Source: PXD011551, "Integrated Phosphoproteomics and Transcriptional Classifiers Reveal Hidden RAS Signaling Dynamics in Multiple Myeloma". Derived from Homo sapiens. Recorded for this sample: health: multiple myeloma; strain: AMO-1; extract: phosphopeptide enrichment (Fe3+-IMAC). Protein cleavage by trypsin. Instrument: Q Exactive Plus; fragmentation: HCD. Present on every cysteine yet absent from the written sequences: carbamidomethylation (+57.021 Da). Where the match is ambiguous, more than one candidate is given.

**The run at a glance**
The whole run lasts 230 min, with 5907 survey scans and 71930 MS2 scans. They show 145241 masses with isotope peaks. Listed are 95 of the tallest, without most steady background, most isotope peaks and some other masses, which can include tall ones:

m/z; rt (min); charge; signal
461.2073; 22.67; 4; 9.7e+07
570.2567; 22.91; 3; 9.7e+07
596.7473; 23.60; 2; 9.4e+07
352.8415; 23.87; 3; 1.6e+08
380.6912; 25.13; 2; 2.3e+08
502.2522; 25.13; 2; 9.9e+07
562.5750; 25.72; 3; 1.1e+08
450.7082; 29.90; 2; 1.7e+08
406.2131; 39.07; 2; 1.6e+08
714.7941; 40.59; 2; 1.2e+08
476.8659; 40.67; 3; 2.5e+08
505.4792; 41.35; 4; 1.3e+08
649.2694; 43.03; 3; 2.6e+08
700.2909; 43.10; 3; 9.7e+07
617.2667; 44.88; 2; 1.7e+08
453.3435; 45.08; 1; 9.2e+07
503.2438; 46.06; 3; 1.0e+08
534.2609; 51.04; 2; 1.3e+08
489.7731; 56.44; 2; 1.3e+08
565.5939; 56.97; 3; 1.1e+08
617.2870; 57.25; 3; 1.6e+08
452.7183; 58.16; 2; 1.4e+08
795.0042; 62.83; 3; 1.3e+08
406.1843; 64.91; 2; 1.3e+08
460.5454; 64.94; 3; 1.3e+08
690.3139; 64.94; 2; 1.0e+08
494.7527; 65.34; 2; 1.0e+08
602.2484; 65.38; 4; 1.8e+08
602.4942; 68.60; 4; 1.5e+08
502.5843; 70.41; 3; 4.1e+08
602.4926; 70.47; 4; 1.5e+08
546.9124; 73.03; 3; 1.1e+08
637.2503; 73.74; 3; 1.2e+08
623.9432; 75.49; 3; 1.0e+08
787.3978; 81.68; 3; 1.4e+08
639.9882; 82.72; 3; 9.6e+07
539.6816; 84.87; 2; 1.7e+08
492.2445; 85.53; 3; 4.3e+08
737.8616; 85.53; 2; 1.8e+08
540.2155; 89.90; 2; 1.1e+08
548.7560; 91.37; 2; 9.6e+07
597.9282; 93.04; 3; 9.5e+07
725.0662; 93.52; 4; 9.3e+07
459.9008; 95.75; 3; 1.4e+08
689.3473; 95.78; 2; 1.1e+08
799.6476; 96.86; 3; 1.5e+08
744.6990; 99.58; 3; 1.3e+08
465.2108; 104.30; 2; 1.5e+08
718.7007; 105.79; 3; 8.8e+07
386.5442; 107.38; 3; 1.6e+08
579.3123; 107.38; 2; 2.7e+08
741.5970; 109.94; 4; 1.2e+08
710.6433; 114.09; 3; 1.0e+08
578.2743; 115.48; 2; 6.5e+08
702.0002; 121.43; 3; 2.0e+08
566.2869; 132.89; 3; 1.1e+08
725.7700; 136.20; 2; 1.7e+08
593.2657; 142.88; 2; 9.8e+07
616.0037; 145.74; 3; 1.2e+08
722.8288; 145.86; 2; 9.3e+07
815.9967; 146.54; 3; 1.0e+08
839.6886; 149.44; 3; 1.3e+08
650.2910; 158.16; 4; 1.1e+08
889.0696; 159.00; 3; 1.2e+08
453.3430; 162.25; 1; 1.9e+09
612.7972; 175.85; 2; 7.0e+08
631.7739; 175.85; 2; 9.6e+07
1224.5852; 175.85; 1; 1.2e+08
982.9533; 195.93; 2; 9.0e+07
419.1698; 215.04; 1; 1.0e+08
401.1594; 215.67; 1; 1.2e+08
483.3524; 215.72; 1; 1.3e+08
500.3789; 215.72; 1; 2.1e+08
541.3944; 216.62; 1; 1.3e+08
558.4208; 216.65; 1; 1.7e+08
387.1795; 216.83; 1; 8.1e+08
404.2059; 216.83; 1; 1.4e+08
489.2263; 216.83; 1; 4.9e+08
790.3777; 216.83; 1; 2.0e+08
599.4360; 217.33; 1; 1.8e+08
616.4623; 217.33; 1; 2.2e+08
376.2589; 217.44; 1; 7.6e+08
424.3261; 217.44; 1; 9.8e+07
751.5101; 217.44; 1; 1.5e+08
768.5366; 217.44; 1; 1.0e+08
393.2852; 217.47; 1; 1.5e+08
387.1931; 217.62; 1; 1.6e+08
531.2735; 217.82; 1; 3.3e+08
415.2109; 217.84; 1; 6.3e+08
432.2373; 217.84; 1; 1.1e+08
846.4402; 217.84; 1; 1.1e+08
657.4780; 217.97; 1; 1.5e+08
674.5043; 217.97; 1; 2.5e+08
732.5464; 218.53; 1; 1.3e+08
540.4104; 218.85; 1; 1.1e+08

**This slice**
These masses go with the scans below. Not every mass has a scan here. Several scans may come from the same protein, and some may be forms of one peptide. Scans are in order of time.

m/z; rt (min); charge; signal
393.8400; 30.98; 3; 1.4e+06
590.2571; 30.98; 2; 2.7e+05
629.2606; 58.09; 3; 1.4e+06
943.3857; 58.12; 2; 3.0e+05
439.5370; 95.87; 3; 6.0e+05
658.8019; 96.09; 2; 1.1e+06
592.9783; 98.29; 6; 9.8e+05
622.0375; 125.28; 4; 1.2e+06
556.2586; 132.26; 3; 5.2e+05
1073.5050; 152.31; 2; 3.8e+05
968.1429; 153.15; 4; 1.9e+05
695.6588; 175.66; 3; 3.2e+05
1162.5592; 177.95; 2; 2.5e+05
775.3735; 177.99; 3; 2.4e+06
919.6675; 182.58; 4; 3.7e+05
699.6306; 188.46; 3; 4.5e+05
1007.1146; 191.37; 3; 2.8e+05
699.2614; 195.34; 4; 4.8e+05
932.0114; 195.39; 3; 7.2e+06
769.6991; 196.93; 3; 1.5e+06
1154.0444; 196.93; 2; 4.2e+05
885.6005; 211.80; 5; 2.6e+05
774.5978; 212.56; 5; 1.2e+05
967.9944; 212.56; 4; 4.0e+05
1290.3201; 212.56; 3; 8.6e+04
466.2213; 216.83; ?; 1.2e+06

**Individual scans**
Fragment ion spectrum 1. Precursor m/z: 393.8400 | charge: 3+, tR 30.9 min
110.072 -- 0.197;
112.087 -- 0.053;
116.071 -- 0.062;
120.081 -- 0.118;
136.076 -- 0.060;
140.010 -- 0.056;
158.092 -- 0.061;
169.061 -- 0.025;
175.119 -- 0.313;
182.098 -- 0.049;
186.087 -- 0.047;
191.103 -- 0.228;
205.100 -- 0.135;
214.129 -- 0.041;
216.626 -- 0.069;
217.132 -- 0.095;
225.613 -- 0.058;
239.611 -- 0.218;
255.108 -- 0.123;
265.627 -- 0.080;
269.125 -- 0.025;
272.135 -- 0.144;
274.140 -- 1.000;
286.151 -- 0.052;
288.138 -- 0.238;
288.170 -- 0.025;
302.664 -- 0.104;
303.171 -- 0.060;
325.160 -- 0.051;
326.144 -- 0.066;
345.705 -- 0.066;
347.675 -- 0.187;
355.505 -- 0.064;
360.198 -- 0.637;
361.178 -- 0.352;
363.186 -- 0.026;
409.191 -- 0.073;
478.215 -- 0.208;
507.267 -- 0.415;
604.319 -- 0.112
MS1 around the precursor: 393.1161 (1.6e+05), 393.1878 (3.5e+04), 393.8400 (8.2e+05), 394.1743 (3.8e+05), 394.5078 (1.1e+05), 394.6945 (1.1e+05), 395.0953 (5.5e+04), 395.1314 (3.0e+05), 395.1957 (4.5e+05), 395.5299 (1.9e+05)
Likeliest peptide: DRHS[Phospho]PFGQR
Probability correct: 0.99
From: Zinc finger protein 608 (ZNF608, Q9ULD9)
Identified fragments:
| m/z | ion |
|---|---|
| 110.07 | imm H |
| 112.09 | imm R-NH3 |
| 120.08 | imm F |
| 158.09 | y1-NH3 |
| 175.12 | y1 |
| 186.09 | int GQ |
| 205.10 | b3++ |
| 239.61 | b4-H3PO4++ |
| 255.11 | b2-NH3 |
| 272.14 | b2 |
| 286.15 | y2-NH3 |
| 288.14 | b5-H3PO4++ |
| 302.66 | y5++ |
| 360.20 | y3 |
| 361.18 | prec-H3PO4+++ |
| 409.19 | b3 |
| 478.22 | b4-H3PO4 |
| 507.27 | y4 |
| 604.32 | y5 |

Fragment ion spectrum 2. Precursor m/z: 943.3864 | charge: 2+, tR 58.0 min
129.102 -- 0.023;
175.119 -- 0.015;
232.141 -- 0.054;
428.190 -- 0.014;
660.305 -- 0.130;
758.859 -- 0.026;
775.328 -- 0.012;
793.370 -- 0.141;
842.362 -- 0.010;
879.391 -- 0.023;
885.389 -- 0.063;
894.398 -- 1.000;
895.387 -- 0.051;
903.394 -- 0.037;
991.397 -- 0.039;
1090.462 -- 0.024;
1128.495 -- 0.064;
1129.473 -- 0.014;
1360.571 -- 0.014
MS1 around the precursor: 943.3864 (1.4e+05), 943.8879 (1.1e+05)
Likeliest peptide: SDS[Phospho]RAQAVSEDAGGNEGR
Probability correct: 0.98
From: Eukaryotic translation initiation factor 3 subunit B (EIF3B, P55884)
Identified fragments:
| m/z | ion |
|---|---|
| 175.12 | y1 |
| 232.14 | y2 |
| 428.19 | b4-H3PO4 |
| 660.31 | y7 |
| 758.86 | y15++ |
| 775.33 | y8 |
| 793.37 | y16-H3PO4++ |
| 842.36 | y16++ |
| 894.40 | prec-H3PO4++ |
| 991.40 | y10 |
| 1090.46 | y11 |
| 1128.50 | b11-H3PO4 |

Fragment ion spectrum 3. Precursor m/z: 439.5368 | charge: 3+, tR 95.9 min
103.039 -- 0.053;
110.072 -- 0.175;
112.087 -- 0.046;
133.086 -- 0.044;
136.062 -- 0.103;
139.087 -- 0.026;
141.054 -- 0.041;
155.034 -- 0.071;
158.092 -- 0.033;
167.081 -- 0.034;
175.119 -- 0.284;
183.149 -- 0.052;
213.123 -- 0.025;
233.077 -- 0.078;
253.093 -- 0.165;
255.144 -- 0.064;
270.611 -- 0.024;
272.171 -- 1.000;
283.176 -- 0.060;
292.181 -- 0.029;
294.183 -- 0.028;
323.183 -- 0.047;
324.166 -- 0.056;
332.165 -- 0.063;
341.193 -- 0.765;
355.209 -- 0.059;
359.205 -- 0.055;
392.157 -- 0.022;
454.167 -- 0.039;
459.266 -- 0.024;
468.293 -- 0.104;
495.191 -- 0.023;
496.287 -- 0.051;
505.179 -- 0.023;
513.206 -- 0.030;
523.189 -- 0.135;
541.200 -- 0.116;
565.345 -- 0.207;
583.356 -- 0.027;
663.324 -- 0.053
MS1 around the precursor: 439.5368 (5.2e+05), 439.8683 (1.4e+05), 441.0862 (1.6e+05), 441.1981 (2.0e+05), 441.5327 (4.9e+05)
Likeliest peptide: HDSGGSLPLT[Phospho]PR
Probability correct: 0.99
From: Protein HEXIM2 (HEXIM2, Q96MH2)
Identified fragments:
| m/z | ion |
|---|---|
| 110.07 | imm H |
| 112.09 | imm R-NH3 |
| 158.09 | y1-NH3 |
| 175.12 | y1 |
| 253.09 | b2 |
| 255.14 | y2-NH3 |
| 272.17 | y2 |
| 283.18 | y5-H3PO4++ |
| 332.17 | y5++ |
| 355.21 | y3-H3PO4 |
| 392.16 | int PLT[Phospho] |
| 454.17 | b5 |
| 468.29 | y4-H3PO4 |
| 513.21 | a6 |
| 523.19 | b6-H2O |
| 541.20 | b6 |
| 565.35 | y5-H3PO4 |
| 663.32 | y5 |

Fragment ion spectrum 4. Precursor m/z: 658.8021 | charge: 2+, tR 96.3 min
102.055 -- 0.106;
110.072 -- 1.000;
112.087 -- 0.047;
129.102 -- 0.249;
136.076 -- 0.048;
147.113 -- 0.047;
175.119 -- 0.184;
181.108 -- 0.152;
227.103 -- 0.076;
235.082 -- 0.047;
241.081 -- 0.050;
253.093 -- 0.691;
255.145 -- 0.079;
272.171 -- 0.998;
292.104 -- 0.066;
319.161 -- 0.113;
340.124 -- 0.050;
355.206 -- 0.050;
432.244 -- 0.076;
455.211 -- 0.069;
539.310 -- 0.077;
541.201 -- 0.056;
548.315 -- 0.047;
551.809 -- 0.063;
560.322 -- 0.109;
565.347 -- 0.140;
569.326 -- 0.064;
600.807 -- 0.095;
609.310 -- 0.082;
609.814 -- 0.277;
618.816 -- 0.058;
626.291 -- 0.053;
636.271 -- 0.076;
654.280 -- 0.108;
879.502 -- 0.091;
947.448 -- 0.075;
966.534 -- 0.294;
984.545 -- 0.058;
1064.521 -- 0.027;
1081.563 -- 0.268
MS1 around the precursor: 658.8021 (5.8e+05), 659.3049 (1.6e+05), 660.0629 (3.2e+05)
Same neutral mass as scan 3, at another charge and at about the same time. The peaks in common include scan 3's b2, b6, y1 and y2.
Likeliest peptide: HDSGGSLPLT[Phospho]PR
Probability correct: 0.99
From: Protein HEXIM2 (HEXIM2, Q96MH2)
Identified fragments:
| m/z | ion |
|---|---|
| 110.07 | imm H |
| 112.09 | imm R-NH3 |
| 175.12 | y1 |
| 235.08 | b2-H2O |
| 253.09 | b2 |
| 255.15 | y2-NH3 |
| 272.17 | y2 |
| 340.12 | b3 |
| 355.21 | y3-H3PO4 |
| 541.20 | b6 |
| 565.35 | y5-H3PO4 |
| 609.81 | prec-H3PO4++ |
| 626.29 | a7 |
| 636.27 | b7-H2O |
| 654.28 | b7 |
| 879.50 | y9-H3PO4 |
| 947.45 | b10-H3PO4 |
| 966.53 | y10-H3PO4 |
| 1064.52 | y10 |
| 1081.56 | y11-H3PO4 |

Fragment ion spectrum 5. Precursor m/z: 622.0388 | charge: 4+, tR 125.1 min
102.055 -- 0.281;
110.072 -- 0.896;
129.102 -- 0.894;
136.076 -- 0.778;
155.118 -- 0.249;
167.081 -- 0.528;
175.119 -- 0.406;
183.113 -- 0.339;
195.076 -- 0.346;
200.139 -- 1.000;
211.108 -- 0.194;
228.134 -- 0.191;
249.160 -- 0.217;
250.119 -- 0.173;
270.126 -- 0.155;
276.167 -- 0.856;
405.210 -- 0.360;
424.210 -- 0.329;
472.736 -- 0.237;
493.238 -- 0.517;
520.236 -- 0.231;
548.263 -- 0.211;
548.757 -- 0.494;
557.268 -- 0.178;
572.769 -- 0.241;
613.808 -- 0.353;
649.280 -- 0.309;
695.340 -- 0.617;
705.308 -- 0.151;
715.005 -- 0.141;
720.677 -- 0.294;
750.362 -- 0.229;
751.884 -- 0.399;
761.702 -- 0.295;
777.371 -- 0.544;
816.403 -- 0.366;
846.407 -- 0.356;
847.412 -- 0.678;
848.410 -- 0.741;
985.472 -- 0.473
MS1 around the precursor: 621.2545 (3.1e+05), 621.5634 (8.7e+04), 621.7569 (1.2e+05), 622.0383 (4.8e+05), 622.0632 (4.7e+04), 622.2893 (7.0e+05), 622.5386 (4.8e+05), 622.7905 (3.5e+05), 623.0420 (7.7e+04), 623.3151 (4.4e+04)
Likeliest peptide: NLS[Phospho]DSEKELYIQHAKEDETR
Probability correct: 0.50
Not ruled out: NLSDS[Phospho]EKELYIQHAKEDETR (0.50)
The peaks do not settle the modification site.
From: Transcription factor A, mitochondrial (TFAM, Q00059)
Identified fragments (first sequence):
| m/z | ion |
|---|---|
| 102.06 | imm E |
| 110.07 | imm H |
| 136.08 | imm Y |
| 175.12 | y1 |
| 200.14 | a2 |
| 211.11 | b2-NH3 |
| 228.13 | b2 |
| 276.17 | y2 |
| 405.21 | y3 |
| 493.24 | y8++ |
| 520.24 | y4 |
| 548.26 | y9-H2O++ |
| 548.76 | y9-NH3++ |
| 557.27 | y9++ |
| 613.81 | y10++ |
| 649.28 | y5 |
| 695.34 | y11++ |
| 751.88 | y12++ |
| 777.37 | y6 |
| 816.40 | y13++ |
| 848.41 | y7 |
| 985.47 | y8 |

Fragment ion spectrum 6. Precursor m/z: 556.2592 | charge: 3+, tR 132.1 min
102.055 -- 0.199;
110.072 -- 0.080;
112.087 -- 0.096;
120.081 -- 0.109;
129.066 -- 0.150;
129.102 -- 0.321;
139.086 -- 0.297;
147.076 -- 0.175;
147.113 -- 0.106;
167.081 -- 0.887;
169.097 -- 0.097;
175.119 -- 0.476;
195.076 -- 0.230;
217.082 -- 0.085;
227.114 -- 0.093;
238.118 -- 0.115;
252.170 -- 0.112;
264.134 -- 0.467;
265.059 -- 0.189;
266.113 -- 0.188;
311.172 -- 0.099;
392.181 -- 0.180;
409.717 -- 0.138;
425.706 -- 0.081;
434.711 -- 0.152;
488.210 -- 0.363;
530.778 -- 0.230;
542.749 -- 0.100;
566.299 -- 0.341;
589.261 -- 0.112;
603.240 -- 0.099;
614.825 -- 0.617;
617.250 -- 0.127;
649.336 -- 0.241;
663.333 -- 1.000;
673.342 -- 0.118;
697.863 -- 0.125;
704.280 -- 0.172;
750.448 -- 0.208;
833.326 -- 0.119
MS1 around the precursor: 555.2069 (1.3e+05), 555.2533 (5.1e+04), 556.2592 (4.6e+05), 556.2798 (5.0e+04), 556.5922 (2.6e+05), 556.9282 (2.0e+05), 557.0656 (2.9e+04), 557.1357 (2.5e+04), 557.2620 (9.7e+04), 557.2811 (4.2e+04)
Likeliest peptide: SSPS[Phospho]PALEQPFRDR
Probability correct: 0.98
From: Synergin gamma (SYNRG, Q9UMZ2)
Identified fragments:
| m/z | ion |
|---|---|
| 102.06 | imm E |
| 112.09 | imm R-NH3 |
| 120.08 | imm F |
| 147.08 | a2 |
| 175.12 | y1 |
| 409.72 | y6++ |
| 530.78 | y8++ |
| 566.30 | y9++ |
| 614.83 | y10++ |
| 649.34 | y11-H3PO4++ |
| 673.34 | y5-NH3 |
| 697.86 | y12-H3PO4++ |

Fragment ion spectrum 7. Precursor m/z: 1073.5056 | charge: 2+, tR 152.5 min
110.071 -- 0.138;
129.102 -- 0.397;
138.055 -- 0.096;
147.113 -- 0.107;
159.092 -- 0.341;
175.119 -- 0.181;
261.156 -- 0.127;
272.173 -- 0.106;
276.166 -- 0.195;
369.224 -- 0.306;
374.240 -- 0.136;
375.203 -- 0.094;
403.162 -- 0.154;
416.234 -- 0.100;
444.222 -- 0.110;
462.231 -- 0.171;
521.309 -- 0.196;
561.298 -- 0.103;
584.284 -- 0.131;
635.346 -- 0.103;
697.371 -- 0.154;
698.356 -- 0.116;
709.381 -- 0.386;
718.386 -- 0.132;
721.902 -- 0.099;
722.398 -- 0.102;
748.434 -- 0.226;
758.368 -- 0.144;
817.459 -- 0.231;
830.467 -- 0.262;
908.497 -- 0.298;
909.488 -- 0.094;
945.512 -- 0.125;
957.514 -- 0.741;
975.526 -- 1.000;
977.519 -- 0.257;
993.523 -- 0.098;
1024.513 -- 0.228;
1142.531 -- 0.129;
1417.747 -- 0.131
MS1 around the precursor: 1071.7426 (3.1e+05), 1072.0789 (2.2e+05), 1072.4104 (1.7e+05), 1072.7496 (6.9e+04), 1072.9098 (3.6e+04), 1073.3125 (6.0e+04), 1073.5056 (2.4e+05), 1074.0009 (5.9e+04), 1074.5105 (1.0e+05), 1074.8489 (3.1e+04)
Likeliest peptide: SEWLDPSQKS[Phospho]PLHVGETR
Probability correct: 0.95
From: Transcription intermediary factor 1-alpha (TRIM24, O15164)
Identified fragments:
| m/z | ion |
|---|---|
| 110.07 | imm H |
| 159.09 | imm W |
| 175.12 | y1 |
| 276.17 | y2 |
| 403.16 | b3 |
| 444.22 | y4-H2O |
| 462.23 | y4 |
| 561.30 | y5 |
| 698.36 | y6 |
| 709.38 | y13-H3PO4++ |
| 758.37 | y13++ |
| 908.50 | y8 |
| 977.52 | y9-H3PO4 |
| 1024.51 | prec-H3PO4++ |
| 1417.75 | y13-H3PO4 |

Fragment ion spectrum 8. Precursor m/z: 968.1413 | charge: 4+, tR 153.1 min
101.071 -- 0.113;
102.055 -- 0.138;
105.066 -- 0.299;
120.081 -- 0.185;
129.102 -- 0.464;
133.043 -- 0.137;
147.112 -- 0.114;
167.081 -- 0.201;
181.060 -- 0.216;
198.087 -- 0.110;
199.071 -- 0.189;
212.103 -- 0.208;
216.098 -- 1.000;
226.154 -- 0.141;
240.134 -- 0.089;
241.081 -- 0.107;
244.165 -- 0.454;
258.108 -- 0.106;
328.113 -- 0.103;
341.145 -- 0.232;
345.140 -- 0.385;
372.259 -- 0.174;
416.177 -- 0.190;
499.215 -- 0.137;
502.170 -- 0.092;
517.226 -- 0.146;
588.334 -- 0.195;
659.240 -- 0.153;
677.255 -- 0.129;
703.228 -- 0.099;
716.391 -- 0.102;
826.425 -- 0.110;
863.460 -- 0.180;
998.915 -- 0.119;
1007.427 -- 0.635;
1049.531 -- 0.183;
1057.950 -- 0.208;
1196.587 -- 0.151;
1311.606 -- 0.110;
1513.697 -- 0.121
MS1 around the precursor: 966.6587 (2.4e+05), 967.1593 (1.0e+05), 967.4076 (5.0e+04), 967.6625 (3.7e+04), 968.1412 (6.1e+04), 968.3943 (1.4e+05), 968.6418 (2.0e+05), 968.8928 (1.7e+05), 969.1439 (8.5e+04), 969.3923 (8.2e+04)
Likeliest peptide: SQEATCPS[Phospho]PASSGASQETPNECSDDFGEFQSEKPK
Probability correct: 0.45
Not ruled out: SQEATCPSPASSGAS[Phospho]QETPNECSDDFGEFQSEKPK (0.20); SQEATCPSPAS[Phospho]SGASQETPNECSDDFGEFQSEKPK (0.15); SQEATCPSPASS[Phospho]GASQETPNECSDDFGEFQSEKPK (0.15)
The peaks do not settle the modification site.
From: Synergin gamma (SYNRG, Q9UMZ2)
Identified fragments (first sequence):
| m/z | ion |
|---|---|
| 101.07 | imm Q |
| 102.06 | imm E |
| 120.08 | imm F |
| 129.10 | y1-H2O |
| 133.04 | imm C(cam) |
| 147.11 | y1 |
| 198.09 | b2-H2O |
| 199.07 | b2-NH3 |
| 212.10 | int PN |
| 216.10 | b2 |
| 226.15 | y2-H2O |
| 244.17 | y2 |
| 258.11 | int QE |
| 328.11 | b3-NH3 |
| 341.15 | int PNE |
| 345.14 | b3 |
| 372.26 | y3 |
| 416.18 | b4 |
| 499.22 | b5-H2O |
| 517.23 | b5 |
| 588.33 | y5 |
| 659.24 | b6-H2O |
| 677.26 | b6 |
| 716.39 | y6 |
| 863.46 | y7 |
| 998.92 | y17-NH3++ |
| 1007.43 | y17++ |
| 1049.53 | y9 |
| 1057.95 | y18++ |
| 1196.59 | y10 |

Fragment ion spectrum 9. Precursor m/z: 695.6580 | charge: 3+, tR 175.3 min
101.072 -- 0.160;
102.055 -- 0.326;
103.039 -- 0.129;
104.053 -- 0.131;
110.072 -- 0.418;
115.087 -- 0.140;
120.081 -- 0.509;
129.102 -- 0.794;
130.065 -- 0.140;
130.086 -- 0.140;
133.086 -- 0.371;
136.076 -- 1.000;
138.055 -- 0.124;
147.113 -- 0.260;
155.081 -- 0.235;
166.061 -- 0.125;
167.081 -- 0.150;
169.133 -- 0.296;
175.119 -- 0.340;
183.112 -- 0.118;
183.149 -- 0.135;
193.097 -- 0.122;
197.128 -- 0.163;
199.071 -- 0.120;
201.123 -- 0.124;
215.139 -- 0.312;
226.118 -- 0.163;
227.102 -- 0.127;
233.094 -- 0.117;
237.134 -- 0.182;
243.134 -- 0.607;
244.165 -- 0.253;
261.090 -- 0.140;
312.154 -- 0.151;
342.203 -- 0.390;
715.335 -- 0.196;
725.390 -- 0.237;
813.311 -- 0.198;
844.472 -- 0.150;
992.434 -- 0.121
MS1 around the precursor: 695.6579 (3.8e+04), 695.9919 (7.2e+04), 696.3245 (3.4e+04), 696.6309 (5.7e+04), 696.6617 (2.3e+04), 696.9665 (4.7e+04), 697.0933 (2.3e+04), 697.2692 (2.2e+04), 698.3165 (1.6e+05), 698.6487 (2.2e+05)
Likeliest peptide: IEVLPVDTGAGGYSGNSGS[Phospho]PK
Probability correct: 0.55
Not ruled out: IEVLPVDTGAGGYSGNS[Phospho]GSPK (0.25); IEVLPVDTGAGGYS[Phospho]GNSGSPK (0.10)
The peaks do not settle the modification site.
From: USP6 N-terminal-like protein (USP6NL, Q92738)
Identified fragments (first sequence):
| m/z | ion |
|---|---|
| 102.06 | imm E |
| 129.10 | y1-H2O |
| 130.09 | y1-NH3 |
| 136.08 | imm Y |
| 147.11 | y1 |
| 215.14 | a2 |
| 243.13 | b2 |
| 244.17 | y2 |
| 312.15 | int PVD |
| 342.20 | b3 |
| 715.34 | y8-H3PO4 |
| 813.31 | y8 |
| 992.43 | y11-H3PO4 |

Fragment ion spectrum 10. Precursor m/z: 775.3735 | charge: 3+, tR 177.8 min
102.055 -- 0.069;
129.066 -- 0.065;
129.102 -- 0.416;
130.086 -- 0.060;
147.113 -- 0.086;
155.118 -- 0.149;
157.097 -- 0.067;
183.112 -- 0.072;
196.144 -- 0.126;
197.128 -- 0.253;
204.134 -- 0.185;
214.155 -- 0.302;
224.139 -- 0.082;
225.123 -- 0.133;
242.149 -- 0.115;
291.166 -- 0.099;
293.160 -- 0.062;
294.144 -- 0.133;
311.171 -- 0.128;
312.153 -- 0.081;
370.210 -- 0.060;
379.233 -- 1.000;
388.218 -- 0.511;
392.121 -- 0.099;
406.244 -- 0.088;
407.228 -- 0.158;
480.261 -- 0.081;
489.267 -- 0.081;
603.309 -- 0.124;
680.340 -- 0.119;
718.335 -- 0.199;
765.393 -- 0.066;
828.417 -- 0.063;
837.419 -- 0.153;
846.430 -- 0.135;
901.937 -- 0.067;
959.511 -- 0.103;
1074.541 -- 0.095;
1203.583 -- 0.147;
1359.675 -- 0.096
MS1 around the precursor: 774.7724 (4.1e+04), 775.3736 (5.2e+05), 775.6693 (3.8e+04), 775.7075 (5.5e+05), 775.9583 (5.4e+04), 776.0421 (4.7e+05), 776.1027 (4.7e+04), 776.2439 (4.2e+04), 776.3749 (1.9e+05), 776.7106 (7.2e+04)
Likeliest peptide: QLS[Phospho]LEGSGLGVEDLKDNTPSGK
Probability correct: 0.98
From: Synergin gamma (SYNRG, Q9UMZ2)
Identified fragments:
| m/z | ion |
|---|---|
| 102.06 | imm E |
| 129.10 | y1-H2O |
| 130.09 | y1-NH3 |
| 147.11 | y1 |
| 157.10 | int GV |
| 204.13 | y2 |
| 214.16 | a2 |
| 224.14 | b2-H2O |
| 225.12 | b2-NH3 |
| 242.15 | b2 |
| 291.17 | y3 |
| 311.17 | b3-H3PO4 |
| 370.21 | y4-H2O |
| 388.22 | y4 |
| 392.12 | b3-NH3 |
| 480.26 | y9++ |
| 489.27 | y5 |
| 603.31 | y6 |
| 680.34 | y13++ |
| 718.34 | y7 |
| 765.39 | y15++ |
| 828.42 | y8-H2O |
| 837.42 | y17++ |
| 846.43 | y8 |
| 901.94 | y18++ |
| 959.51 | y9 |
| 1074.54 | y10 |
| 1203.58 | y11 |
| 1359.68 | y13 |

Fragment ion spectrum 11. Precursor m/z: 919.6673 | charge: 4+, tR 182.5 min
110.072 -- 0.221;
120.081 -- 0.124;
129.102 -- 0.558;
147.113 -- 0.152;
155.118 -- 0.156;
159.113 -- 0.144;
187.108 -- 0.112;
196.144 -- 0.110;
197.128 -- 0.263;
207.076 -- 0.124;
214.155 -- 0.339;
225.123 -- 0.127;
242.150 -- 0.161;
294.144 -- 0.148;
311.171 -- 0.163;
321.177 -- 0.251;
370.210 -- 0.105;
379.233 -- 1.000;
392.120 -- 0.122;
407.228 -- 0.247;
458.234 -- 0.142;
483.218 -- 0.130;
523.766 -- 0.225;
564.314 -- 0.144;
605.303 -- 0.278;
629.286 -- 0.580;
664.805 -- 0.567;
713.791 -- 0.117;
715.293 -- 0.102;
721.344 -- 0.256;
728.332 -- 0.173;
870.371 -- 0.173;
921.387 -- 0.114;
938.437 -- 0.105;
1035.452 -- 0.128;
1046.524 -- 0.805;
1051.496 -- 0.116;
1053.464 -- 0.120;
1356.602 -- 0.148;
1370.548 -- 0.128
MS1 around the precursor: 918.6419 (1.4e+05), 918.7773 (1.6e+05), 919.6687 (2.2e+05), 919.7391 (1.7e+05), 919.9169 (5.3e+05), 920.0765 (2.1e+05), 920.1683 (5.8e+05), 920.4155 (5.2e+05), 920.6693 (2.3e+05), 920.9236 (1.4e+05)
Likeliest peptide: QLS[Phospho]LEGSGLGVEDLKDNTPSGKSDDDFADFHSSK
Probability correct: 0.65
Not ruled out: QLSLEGS[Phospho]GLGVEDLKDNTPSGKSDDDFADFHSSK (0.10); QLSLEGSGLGVEDLKDNT[Phospho]PSGKSDDDFADFHSSK (0.10)
The peaks do not settle the modification site.
From: Synergin gamma (SYNRG, Q9UMZ2)
Identified fragments (first sequence):
| m/z | ion |
|---|---|
| 110.07 | imm H |
| 120.08 | imm F |
| 129.10 | y1-H2O |
| 147.11 | y1 |
| 214.16 | a2 |
| 225.12 | b2-NH3 |
| 242.15 | b2 |
| 311.17 | b3-H3PO4 |
| 321.18 | y3 |
| 370.21 | int PSGK |
| 392.12 | b3-NH3 |
| 458.23 | y4 |
| 605.30 | y5 |
| 870.37 | y16++ |
| 938.44 | y8 |
| 1053.46 | y9 |
| 1370.55 | y12 |

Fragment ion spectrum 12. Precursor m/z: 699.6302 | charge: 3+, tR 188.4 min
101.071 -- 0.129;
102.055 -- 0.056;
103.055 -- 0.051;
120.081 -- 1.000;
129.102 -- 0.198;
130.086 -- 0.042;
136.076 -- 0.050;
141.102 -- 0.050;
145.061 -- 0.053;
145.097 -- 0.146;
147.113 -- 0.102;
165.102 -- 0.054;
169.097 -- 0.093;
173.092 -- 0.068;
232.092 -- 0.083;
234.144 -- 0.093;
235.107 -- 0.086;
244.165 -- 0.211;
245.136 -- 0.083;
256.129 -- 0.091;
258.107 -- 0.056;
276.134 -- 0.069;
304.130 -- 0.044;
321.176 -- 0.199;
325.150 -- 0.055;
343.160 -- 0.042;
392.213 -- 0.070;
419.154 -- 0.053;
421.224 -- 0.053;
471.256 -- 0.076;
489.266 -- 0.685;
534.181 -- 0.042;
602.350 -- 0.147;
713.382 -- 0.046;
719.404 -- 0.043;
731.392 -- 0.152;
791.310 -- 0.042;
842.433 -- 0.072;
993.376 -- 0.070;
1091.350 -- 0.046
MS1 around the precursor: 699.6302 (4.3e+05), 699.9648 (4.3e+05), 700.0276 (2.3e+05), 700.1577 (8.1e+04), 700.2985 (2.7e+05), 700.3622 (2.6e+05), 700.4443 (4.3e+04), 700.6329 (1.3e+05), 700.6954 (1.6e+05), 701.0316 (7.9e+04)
Likeliest peptide: SGSLDDS[Phospho]FSDFQELPASSK
Probability correct: 0.65
Not ruled out: SGSLDDSFS[Phospho]DFQELPASSK (0.30)
The peaks do not settle the modification site.
From: Synergin gamma (SYNRG, Q9UMZ2)
Identified fragments (first sequence):
| m/z | ion |
|---|---|
| 101.07 | imm Q |
| 102.06 | imm E |
| 120.08 | imm F |
| 129.10 | y1-H2O |
| 130.09 | y1-NH3 |
| 141.10 | int PA-CO |
| 145.06 | b2 |
| 147.11 | y1 |
| 169.10 | int PA |
| 232.09 | b3 |
| 234.14 | y2 |
| 235.11 | int FS |
| 245.14 | y5++ |
| 256.13 | int PAS |
| 258.11 | int QE |
| 276.13 | int FQ |
| 321.18 | y3 |
| 343.16 | int PASS |
| 392.21 | y4 |
| 421.22 | y8-H2O++ |
| 471.26 | y5-H2O |
| 489.27 | y5 |
| 602.35 | y6 |
| 713.38 | y7-H2O |
| 731.39 | y7 |
| 993.38 | b10-H3PO4 |
| 1091.35 | b10 |

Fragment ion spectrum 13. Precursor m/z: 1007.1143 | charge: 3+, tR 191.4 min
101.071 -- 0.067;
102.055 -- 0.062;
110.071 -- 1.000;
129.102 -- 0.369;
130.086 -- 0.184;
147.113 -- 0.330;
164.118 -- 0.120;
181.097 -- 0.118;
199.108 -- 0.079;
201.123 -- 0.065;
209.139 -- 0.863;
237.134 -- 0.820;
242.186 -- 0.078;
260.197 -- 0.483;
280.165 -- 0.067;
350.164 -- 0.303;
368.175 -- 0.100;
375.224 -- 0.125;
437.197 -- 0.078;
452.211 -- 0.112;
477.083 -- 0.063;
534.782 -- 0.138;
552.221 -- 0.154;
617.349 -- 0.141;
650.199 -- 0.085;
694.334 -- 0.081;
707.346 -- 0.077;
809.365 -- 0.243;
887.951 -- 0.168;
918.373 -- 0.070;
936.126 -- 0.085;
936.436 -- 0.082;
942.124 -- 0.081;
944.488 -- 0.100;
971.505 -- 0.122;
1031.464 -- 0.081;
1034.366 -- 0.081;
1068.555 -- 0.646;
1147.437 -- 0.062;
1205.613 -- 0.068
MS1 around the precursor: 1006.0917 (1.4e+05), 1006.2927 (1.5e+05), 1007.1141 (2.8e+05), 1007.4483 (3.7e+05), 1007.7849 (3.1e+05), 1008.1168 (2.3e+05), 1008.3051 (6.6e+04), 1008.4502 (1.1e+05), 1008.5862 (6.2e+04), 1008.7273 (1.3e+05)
Likeliest peptide: HVMS[Phospho]DS[Phospho]SLDLPTVSGQHPPAADIEDLK
Probability correct: 0.50
Not ruled out: HVMS[Phospho]DSS[Phospho]LDLPTVSGQHPPAADIEDLK (0.35); HVMSDS[Phospho]S[Phospho]LDLPTVSGQHPPAADIEDLK (0.10)
The peaks do not settle the modification site.
From: Synergin gamma (SYNRG, Q9UMZ2)
Identified fragments (first sequence):
| m/z | ion |
|---|---|
| 101.07 | imm Q |
| 102.06 | imm E |
| 110.07 | imm H |
| 129.10 | y1-H2O |
| 130.09 | y1-NH3 |
| 147.11 | y1 |
| 181.10 | int PT-H2O |
| 199.11 | int PT |
| 201.12 | int SL |
| 209.14 | a2 |
| 237.13 | b2 |
| 242.19 | y2-H2O |
| 260.20 | y2 |
| 350.16 | b3-H2O |
| 368.18 | b3 |
| 375.22 | y3 |
| 437.20 | b4-H3PO4 |
| 452.21 | int PPAAD |
| 534.78 | y10++ |
| 552.22 | b5-H3PO4 |
| 617.35 | y5 |
| 650.20 | b5 |
| 887.95 | y17++ |
| 944.49 | y18++ |
| 971.51 | y9 |
| 1034.37 | b9-H3PO4 |
| 1068.56 | y10 |
| 1147.44 | b10-H3PO4 |
| 1205.61 | y11 |

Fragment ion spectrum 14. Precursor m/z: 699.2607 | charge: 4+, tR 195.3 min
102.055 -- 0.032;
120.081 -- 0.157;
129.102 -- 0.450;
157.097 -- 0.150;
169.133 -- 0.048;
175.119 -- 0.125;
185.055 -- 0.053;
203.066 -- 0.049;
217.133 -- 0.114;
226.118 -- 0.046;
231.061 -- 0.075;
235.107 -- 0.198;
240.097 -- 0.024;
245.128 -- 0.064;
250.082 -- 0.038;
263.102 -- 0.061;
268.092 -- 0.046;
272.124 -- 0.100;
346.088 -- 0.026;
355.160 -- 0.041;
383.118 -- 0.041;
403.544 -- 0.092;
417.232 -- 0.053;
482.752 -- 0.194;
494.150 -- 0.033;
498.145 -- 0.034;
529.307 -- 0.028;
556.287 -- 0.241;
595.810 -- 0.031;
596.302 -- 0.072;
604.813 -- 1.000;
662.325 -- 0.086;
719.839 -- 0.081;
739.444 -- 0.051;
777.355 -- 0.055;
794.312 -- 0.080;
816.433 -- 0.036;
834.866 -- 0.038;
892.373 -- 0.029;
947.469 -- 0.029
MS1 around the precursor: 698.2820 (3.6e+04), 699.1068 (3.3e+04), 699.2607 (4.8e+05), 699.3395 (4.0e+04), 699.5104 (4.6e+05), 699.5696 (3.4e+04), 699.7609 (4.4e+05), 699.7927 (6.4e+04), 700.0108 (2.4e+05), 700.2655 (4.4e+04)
Likeliest peptide: GVDFES[Phospho]S[Phospho]EDDDDDPFMNTSSLRR
Probability correct: 0.99
From: Double-strand break repair protein MRE11 (MRE11, P49959)
Identified fragments:
| m/z | ion |
|---|---|
| 102.06 | imm E |
| 120.08 | imm F |
| 129.10 | a2 |
| 157.10 | b2 |
| 175.12 | y1 |
| 203.07 | int DD-CO |
| 217.13 | int PF-CO |
| 231.06 | int DD |
| 235.11 | int DF-CO |
| 245.13 | int PF |
| 263.10 | int DF |
| 272.12 | b3 |
| 346.09 | int DDD |
| 403.54 | y10+++ |
| 417.23 | y7++ |
| 482.75 | y8++ |
| 556.29 | y9++ |
| 595.81 | y10-H2O++ |
| 596.30 | y10-NH3++ |
| 604.81 | y10++ |
| 662.33 | y11++ |
| 719.84 | y12++ |
| 777.36 | y13++ |
| 816.43 | y7-NH3 |
| 834.87 | y14++ |
| 892.37 | y15++ |
| 947.47 | y8-NH3 |

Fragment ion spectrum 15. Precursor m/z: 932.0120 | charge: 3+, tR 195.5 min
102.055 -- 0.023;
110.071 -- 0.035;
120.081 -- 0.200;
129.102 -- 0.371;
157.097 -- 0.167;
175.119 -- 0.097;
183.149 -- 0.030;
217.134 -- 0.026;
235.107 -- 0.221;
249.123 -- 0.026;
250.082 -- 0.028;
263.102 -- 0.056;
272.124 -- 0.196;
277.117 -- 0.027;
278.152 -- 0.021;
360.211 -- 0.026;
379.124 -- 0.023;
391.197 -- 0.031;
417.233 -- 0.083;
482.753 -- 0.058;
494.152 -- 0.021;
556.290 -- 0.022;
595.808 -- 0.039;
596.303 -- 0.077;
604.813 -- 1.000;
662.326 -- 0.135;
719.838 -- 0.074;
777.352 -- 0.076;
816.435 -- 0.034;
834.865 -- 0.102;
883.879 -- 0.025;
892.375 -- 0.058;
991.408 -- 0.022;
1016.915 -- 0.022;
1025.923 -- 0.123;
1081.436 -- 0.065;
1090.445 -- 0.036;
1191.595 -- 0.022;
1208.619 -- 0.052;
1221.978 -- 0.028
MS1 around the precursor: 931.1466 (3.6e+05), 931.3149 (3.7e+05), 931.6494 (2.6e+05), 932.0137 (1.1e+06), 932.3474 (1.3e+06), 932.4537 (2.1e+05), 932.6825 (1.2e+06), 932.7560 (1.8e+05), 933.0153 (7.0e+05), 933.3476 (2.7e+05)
Same neutral mass as scan 14, at another charge and at about the same time. Shared peaks include that scan's y8++, y9++, y10++, y11++, y12++, y13++, y14++ and y15++.
Likeliest peptide: GVDFES[Phospho]S[Phospho]EDDDDDPFMNTSSLRR
Probability correct: 0.99
From: Double-strand break repair protein MRE11 (MRE11, P49959)
Identified fragments:
| m/z | ion |
|---|---|
| 102.06 | imm E |
| 120.08 | imm F |
| 129.10 | a2 |
| 157.10 | b2 |
| 175.12 | y1 |
| 235.11 | int DF-CO |
| 249.12 | int FE-CO |
| 263.10 | int DF |
| 272.12 | b3 |
| 277.12 | int FE |
| 360.21 | y6++ |
| 417.23 | y7++ |
| 482.75 | y8++ |
| 556.29 | y9++ |
| 595.81 | y10-H2O++ |
| 596.30 | y10-NH3++ |
| 604.81 | y10++ |
| 662.33 | y11++ |
| 719.84 | y12++ |
| 777.35 | y13++ |
| 816.44 | y7-NH3 |
| 834.87 | y14++ |
| 892.38 | y15++ |
| 991.41 | y17-H3PO4++ |
| 1191.60 | y10-NH3 |
| 1208.62 | y10 |

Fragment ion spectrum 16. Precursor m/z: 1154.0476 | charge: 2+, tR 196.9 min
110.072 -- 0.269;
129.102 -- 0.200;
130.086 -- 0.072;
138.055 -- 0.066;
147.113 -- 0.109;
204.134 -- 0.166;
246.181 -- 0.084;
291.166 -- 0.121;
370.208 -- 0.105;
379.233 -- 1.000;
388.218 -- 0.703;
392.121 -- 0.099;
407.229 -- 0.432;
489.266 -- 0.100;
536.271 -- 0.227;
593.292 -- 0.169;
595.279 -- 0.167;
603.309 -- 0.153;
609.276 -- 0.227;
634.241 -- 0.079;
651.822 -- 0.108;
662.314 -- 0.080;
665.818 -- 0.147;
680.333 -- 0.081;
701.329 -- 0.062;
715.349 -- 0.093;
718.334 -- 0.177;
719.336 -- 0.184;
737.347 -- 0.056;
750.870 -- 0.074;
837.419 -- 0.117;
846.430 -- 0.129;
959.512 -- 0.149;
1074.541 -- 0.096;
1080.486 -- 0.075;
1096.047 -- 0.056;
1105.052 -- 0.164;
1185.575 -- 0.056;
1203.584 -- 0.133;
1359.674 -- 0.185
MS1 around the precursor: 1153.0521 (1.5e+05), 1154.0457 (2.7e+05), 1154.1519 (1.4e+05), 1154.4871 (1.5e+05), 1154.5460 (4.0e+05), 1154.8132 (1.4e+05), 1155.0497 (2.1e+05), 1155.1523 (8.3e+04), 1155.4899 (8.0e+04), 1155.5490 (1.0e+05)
Against scan 10, the neutral mass is about 17.02 Da lighter. Recurring here: that scan's y6, y7, y8, y9, y10, y11, y13 and y17++.
Likeliest peptide: [Gln->pyro-Glu]-QLS[Phospho]LEGSGLGVEDLKDNTPSGK
Probability correct: 0.99
From: Synergin gamma (SYNRG, Q9UMZ2)
Identified fragments:
| m/z | ion |
|---|---|
| 129.10 | y1-H2O |
| 130.09 | y1-NH3 |
| 147.11 | y1 |
| 204.13 | y2 |
| 291.17 | y3 |
| 370.21 | y4-H2O |
| 388.22 | y4 |
| 392.12 | b3 |
| 407.23 | b4-H3PO4 |
| 489.27 | y5 |
| 536.27 | b5-H3PO4 |
| 593.29 | b6-H3PO4 |
| 603.31 | y6 |
| 634.24 | b5 |
| 718.33 | y7 |
| 737.35 | b8-H3PO4 |
| 837.42 | y17++ |
| 846.43 | y8 |
| 959.51 | y9 |
| 1074.54 | y10 |
| 1105.05 | prec-H3PO4++ |
| 1185.58 | y11-H2O |
| 1203.58 | y11 |
| 1359.67 | y13 |

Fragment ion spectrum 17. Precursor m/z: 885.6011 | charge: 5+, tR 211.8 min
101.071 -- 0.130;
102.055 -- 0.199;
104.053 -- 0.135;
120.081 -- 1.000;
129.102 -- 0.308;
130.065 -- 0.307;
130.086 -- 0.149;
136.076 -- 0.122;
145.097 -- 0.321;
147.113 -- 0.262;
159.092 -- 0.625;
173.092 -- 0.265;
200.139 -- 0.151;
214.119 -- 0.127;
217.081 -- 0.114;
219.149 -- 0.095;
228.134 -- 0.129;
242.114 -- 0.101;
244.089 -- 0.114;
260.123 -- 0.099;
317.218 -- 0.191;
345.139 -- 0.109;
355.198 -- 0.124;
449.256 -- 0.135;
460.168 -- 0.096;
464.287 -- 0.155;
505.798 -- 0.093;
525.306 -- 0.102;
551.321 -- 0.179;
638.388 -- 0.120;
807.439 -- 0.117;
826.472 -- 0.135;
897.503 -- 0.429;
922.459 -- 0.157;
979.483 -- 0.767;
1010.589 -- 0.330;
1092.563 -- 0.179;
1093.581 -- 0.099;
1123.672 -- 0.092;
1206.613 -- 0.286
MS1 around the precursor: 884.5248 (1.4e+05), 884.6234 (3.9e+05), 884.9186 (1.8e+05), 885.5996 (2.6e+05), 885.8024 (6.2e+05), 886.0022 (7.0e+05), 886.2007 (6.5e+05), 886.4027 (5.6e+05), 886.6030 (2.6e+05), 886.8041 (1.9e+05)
Likeliest peptide: TASIKPEVALLDTQDMENMS[Phospho]DDDGWEFVNLGDQQSFGIK
Probability correct: 0.50
Not ruled out: TASIKPEVALLDT[Phospho]QDMENMSDDDGWEFVNLGDQQSFGIK (0.40)
The peaks do not settle the modification site.
From: Importin-5 (IPO5, O00410)
Identified fragments (first sequence):
| m/z | ion |
|---|---|
| 101.07 | imm Q |
| 102.06 | imm E |
| 104.05 | imm M |
| 120.08 | imm F |
| 129.10 | y1-H2O |
| 130.09 | y1-NH3 |
| 145.10 | a2 |
| 147.11 | y1 |
| 159.09 | imm W |
| 173.09 | b2 |
| 200.14 | int NL-CO |
| 214.12 | int VN |
| 217.08 | int DT |
| 228.13 | int NL |
| 242.11 | b3-H2O |
| 260.12 | b3 |
| 317.22 | y3 |
| 345.14 | int DTQ |
| 355.20 | b4-H2O |
| 449.26 | b9++ |
| 460.17 | int DTQD |
| 464.29 | y4 |
| 505.80 | b10++ |
| 551.32 | y5 |
| 807.44 | y7 |
| 826.47 | b8 |
| 897.50 | b9 |
| 922.46 | y8 |
| 979.48 | y9 |
| 1010.59 | b10 |
| 1092.56 | y10 |
| 1123.67 | b11 |
| 1206.61 | y11 |

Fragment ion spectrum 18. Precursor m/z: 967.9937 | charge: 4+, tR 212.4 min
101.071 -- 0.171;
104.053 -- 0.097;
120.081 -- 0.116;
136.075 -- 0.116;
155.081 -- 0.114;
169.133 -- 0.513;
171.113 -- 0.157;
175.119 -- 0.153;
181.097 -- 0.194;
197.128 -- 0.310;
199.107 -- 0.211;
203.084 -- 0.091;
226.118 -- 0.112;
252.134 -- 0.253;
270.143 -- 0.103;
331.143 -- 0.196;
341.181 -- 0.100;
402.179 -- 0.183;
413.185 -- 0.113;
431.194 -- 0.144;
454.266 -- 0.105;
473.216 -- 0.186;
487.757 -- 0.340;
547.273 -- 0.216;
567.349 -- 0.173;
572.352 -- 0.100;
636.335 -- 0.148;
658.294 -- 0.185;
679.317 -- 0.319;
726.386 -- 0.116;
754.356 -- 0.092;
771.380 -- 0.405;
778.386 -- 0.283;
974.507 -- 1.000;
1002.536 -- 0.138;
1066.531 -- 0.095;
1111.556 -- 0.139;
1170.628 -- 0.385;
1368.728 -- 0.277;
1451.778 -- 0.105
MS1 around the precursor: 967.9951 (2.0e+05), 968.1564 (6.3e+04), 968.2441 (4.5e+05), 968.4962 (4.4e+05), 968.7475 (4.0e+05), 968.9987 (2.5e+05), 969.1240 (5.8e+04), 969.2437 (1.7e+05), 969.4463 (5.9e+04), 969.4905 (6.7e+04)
Likeliest peptide: AMQAAGQIPATALLPTMTPDGLAVT[Phospho]PTPVPVVGSQMTR
Probability correct: 0.90
From: Splicing factor U2AF 65 kDa subunit (U2AF2, P26368)
Identified fragments:
| m/z | ion |
|---|---|
| 101.07 | imm Q |
| 104.05 | imm M |
| 169.13 | int PV-CO |
| 171.11 | int GL |
| 175.12 | y1 |
| 181.10 | int PT-H2O |
| 197.13 | int PV |
| 199.11 | int PT |
| 203.08 | b2 |
| 252.13 | int PAT-H2O |
| 270.14 | int PAT |
| 331.14 | b3 |
| 341.18 | int PATA |
| 402.18 | b4 |
| 431.19 | int PTMT |
| 454.27 | int PATAL |
| 473.22 | b5 |
| 487.76 | y9++ |
| 567.35 | int PATALL |
| 636.34 | y12++ |
| 658.29 | b7 |
| 679.32 | y6 |
| 726.39 | y14-H3PO4++ |
| 754.36 | b8-NH3 |
| 771.38 | b8 |
| 778.39 | y7 |
| 974.51 | y9 |
| 1002.54 | y20-H3PO4++ |
| 1111.56 | b12 |
| 1170.63 | y11 |
| 1368.73 | y13 |
| 1451.78 | y14-H3PO4 |

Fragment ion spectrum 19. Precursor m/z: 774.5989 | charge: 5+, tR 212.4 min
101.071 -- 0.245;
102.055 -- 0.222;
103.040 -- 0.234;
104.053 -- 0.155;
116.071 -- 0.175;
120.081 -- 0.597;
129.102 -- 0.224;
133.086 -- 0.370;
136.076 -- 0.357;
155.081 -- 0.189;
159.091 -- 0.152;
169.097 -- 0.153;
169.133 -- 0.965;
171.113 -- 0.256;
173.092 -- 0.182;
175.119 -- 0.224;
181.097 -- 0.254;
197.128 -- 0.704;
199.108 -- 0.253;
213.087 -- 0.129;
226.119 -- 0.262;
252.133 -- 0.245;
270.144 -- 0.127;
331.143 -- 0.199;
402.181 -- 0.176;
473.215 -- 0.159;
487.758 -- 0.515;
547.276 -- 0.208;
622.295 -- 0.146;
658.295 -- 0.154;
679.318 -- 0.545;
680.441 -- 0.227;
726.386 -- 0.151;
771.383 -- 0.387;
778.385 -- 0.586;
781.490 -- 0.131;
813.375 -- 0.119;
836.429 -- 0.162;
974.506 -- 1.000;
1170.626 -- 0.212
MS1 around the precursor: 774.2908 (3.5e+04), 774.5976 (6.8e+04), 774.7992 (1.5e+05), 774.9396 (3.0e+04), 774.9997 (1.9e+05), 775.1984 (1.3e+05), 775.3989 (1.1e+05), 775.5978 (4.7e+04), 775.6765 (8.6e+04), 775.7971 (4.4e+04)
Likeliest peptide: AMQAAGQIPATALLPTMTPDGLAVT[Phospho]PTPVPVVGSQMTR
Probability correct: 0.40
Not ruled out: AMQAAGQIPAT[Phospho]ALLPTMTPDGLAVTPTPVPVVGSQMTR (0.30); AMQAAGQIPATALLPTMTPDGLAVTPT[Phospho]PVPVVGSQMTR (0.15)
The peaks do not settle the modification site.
From: Splicing factor U2AF 65 kDa subunit (U2AF2, P26368)
Identified fragments (first sequence):
| m/z | ion |
|---|---|
| 101.07 | imm Q |
| 104.05 | imm M |
| 175.12 | y1 |
| 252.13 | int PAT-H2O |
| 270.14 | int PAT |
| 331.14 | b3 |
| 402.18 | b4 |
| 473.22 | b5 |
| 487.76 | y9++ |
| 622.30 | y5 |
| 658.30 | b7 |
| 679.32 | y6 |
| 726.39 | y14-H3PO4++ |
| 771.38 | b8 |
| 778.39 | y7 |
| 974.51 | y9 |
| 1170.63 | y11 |

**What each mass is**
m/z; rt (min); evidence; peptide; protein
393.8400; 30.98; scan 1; DRHS[Phospho]PFGQR; ZNF608
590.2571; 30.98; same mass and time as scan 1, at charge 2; DRHS[Phospho]PFGQR; ZNF608
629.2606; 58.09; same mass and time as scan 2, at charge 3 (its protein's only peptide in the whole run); SDS[Phospho]RAQAVSEDAGGNEGR; EIF3B (rests on one peptide)
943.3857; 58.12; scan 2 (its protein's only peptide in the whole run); SDS[Phospho]RAQAVSEDAGGNEGR; EIF3B (rests on one peptide)
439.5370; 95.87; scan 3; HDSGGSLPLT[Phospho]PR; HEXIM2
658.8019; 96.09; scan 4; HDSGGSLPLT[Phospho]PR; HEXIM2
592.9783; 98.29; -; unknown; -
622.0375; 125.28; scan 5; NLS[Phospho]DSEKELYIQHAKEDETR (site uncertain); TFAM
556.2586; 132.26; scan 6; SSPS[Phospho]PALEQPFRDR; SYNRG
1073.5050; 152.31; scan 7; SEWLDPSQKS[Phospho]PLHVGETR; TRIM24
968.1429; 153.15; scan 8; SQEATCPS[Phospho]PASSGASQETPNECSDDFGEFQSEKPK (site uncertain); SYNRG
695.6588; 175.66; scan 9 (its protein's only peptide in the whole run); IEVLPVDTGAGGYSGNSGS[Phospho]PK (site uncertain); USP6NL (rests on one peptide)
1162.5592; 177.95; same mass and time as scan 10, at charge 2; QLS[Phospho]LEGSGLGVEDLKDNTPSGK; SYNRG
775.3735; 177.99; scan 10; QLS[Phospho]LEGSGLGVEDLKDNTPSGK; SYNRG
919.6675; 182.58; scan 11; QLS[Phospho]LEGSGLGVEDLKDNTPSGKSDDDFADFHSSK (site uncertain); SYNRG
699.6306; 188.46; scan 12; SGSLDDS[Phospho]FSDFQELPASSK (site uncertain); SYNRG
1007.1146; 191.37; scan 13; HVMS[Phospho]DS[Phospho]SLDLPTVSGQHPPAADIEDLK (site uncertain); SYNRG
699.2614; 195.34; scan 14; GVDFES[Phospho]S[Phospho]EDDDDDPFMNTSSLRR; MRE11
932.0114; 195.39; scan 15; GVDFES[Phospho]S[Phospho]EDDDDDPFMNTSSLRR; MRE11
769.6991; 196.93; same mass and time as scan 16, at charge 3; [Gln->pyro-Glu]-QLS[Phospho]LEGSGLGVEDLKDNTPSGK; SYNRG
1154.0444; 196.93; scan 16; [Gln->pyro-Glu]-QLS[Phospho]LEGSGLGVEDLKDNTPSGK; SYNRG
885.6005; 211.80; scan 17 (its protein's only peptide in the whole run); TASIKPEVALLDTQDMENMS[Phospho]DDDGWEFVNLGDQQSFGIK (site uncertain); IPO5 (rests on one peptide)
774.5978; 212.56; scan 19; AMQAAGQIPATALLPTMTPDGLAVT[Phospho]PTPVPVVGSQMTR (site uncertain); U2AF2
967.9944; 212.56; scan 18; AMQAAGQIPATALLPTMTPDGLAVT[Phospho]PTPVPVVGSQMTR; U2AF2
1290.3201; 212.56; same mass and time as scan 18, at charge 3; AMQAAGQIPATALLPTMTPDGLAVT[Phospho]PTPVPVVGSQMTR; U2AF2
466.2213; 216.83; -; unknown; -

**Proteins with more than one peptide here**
- Scans 6, 8, 10, 11, 12, 13 and 16: 6 peptides of Synergin gamma (SYNRG, Q9UMZ2). These scans cover residues 467-485, 750-783, 849-875, 999-1033 and 1084-1097 of its 1314 residues.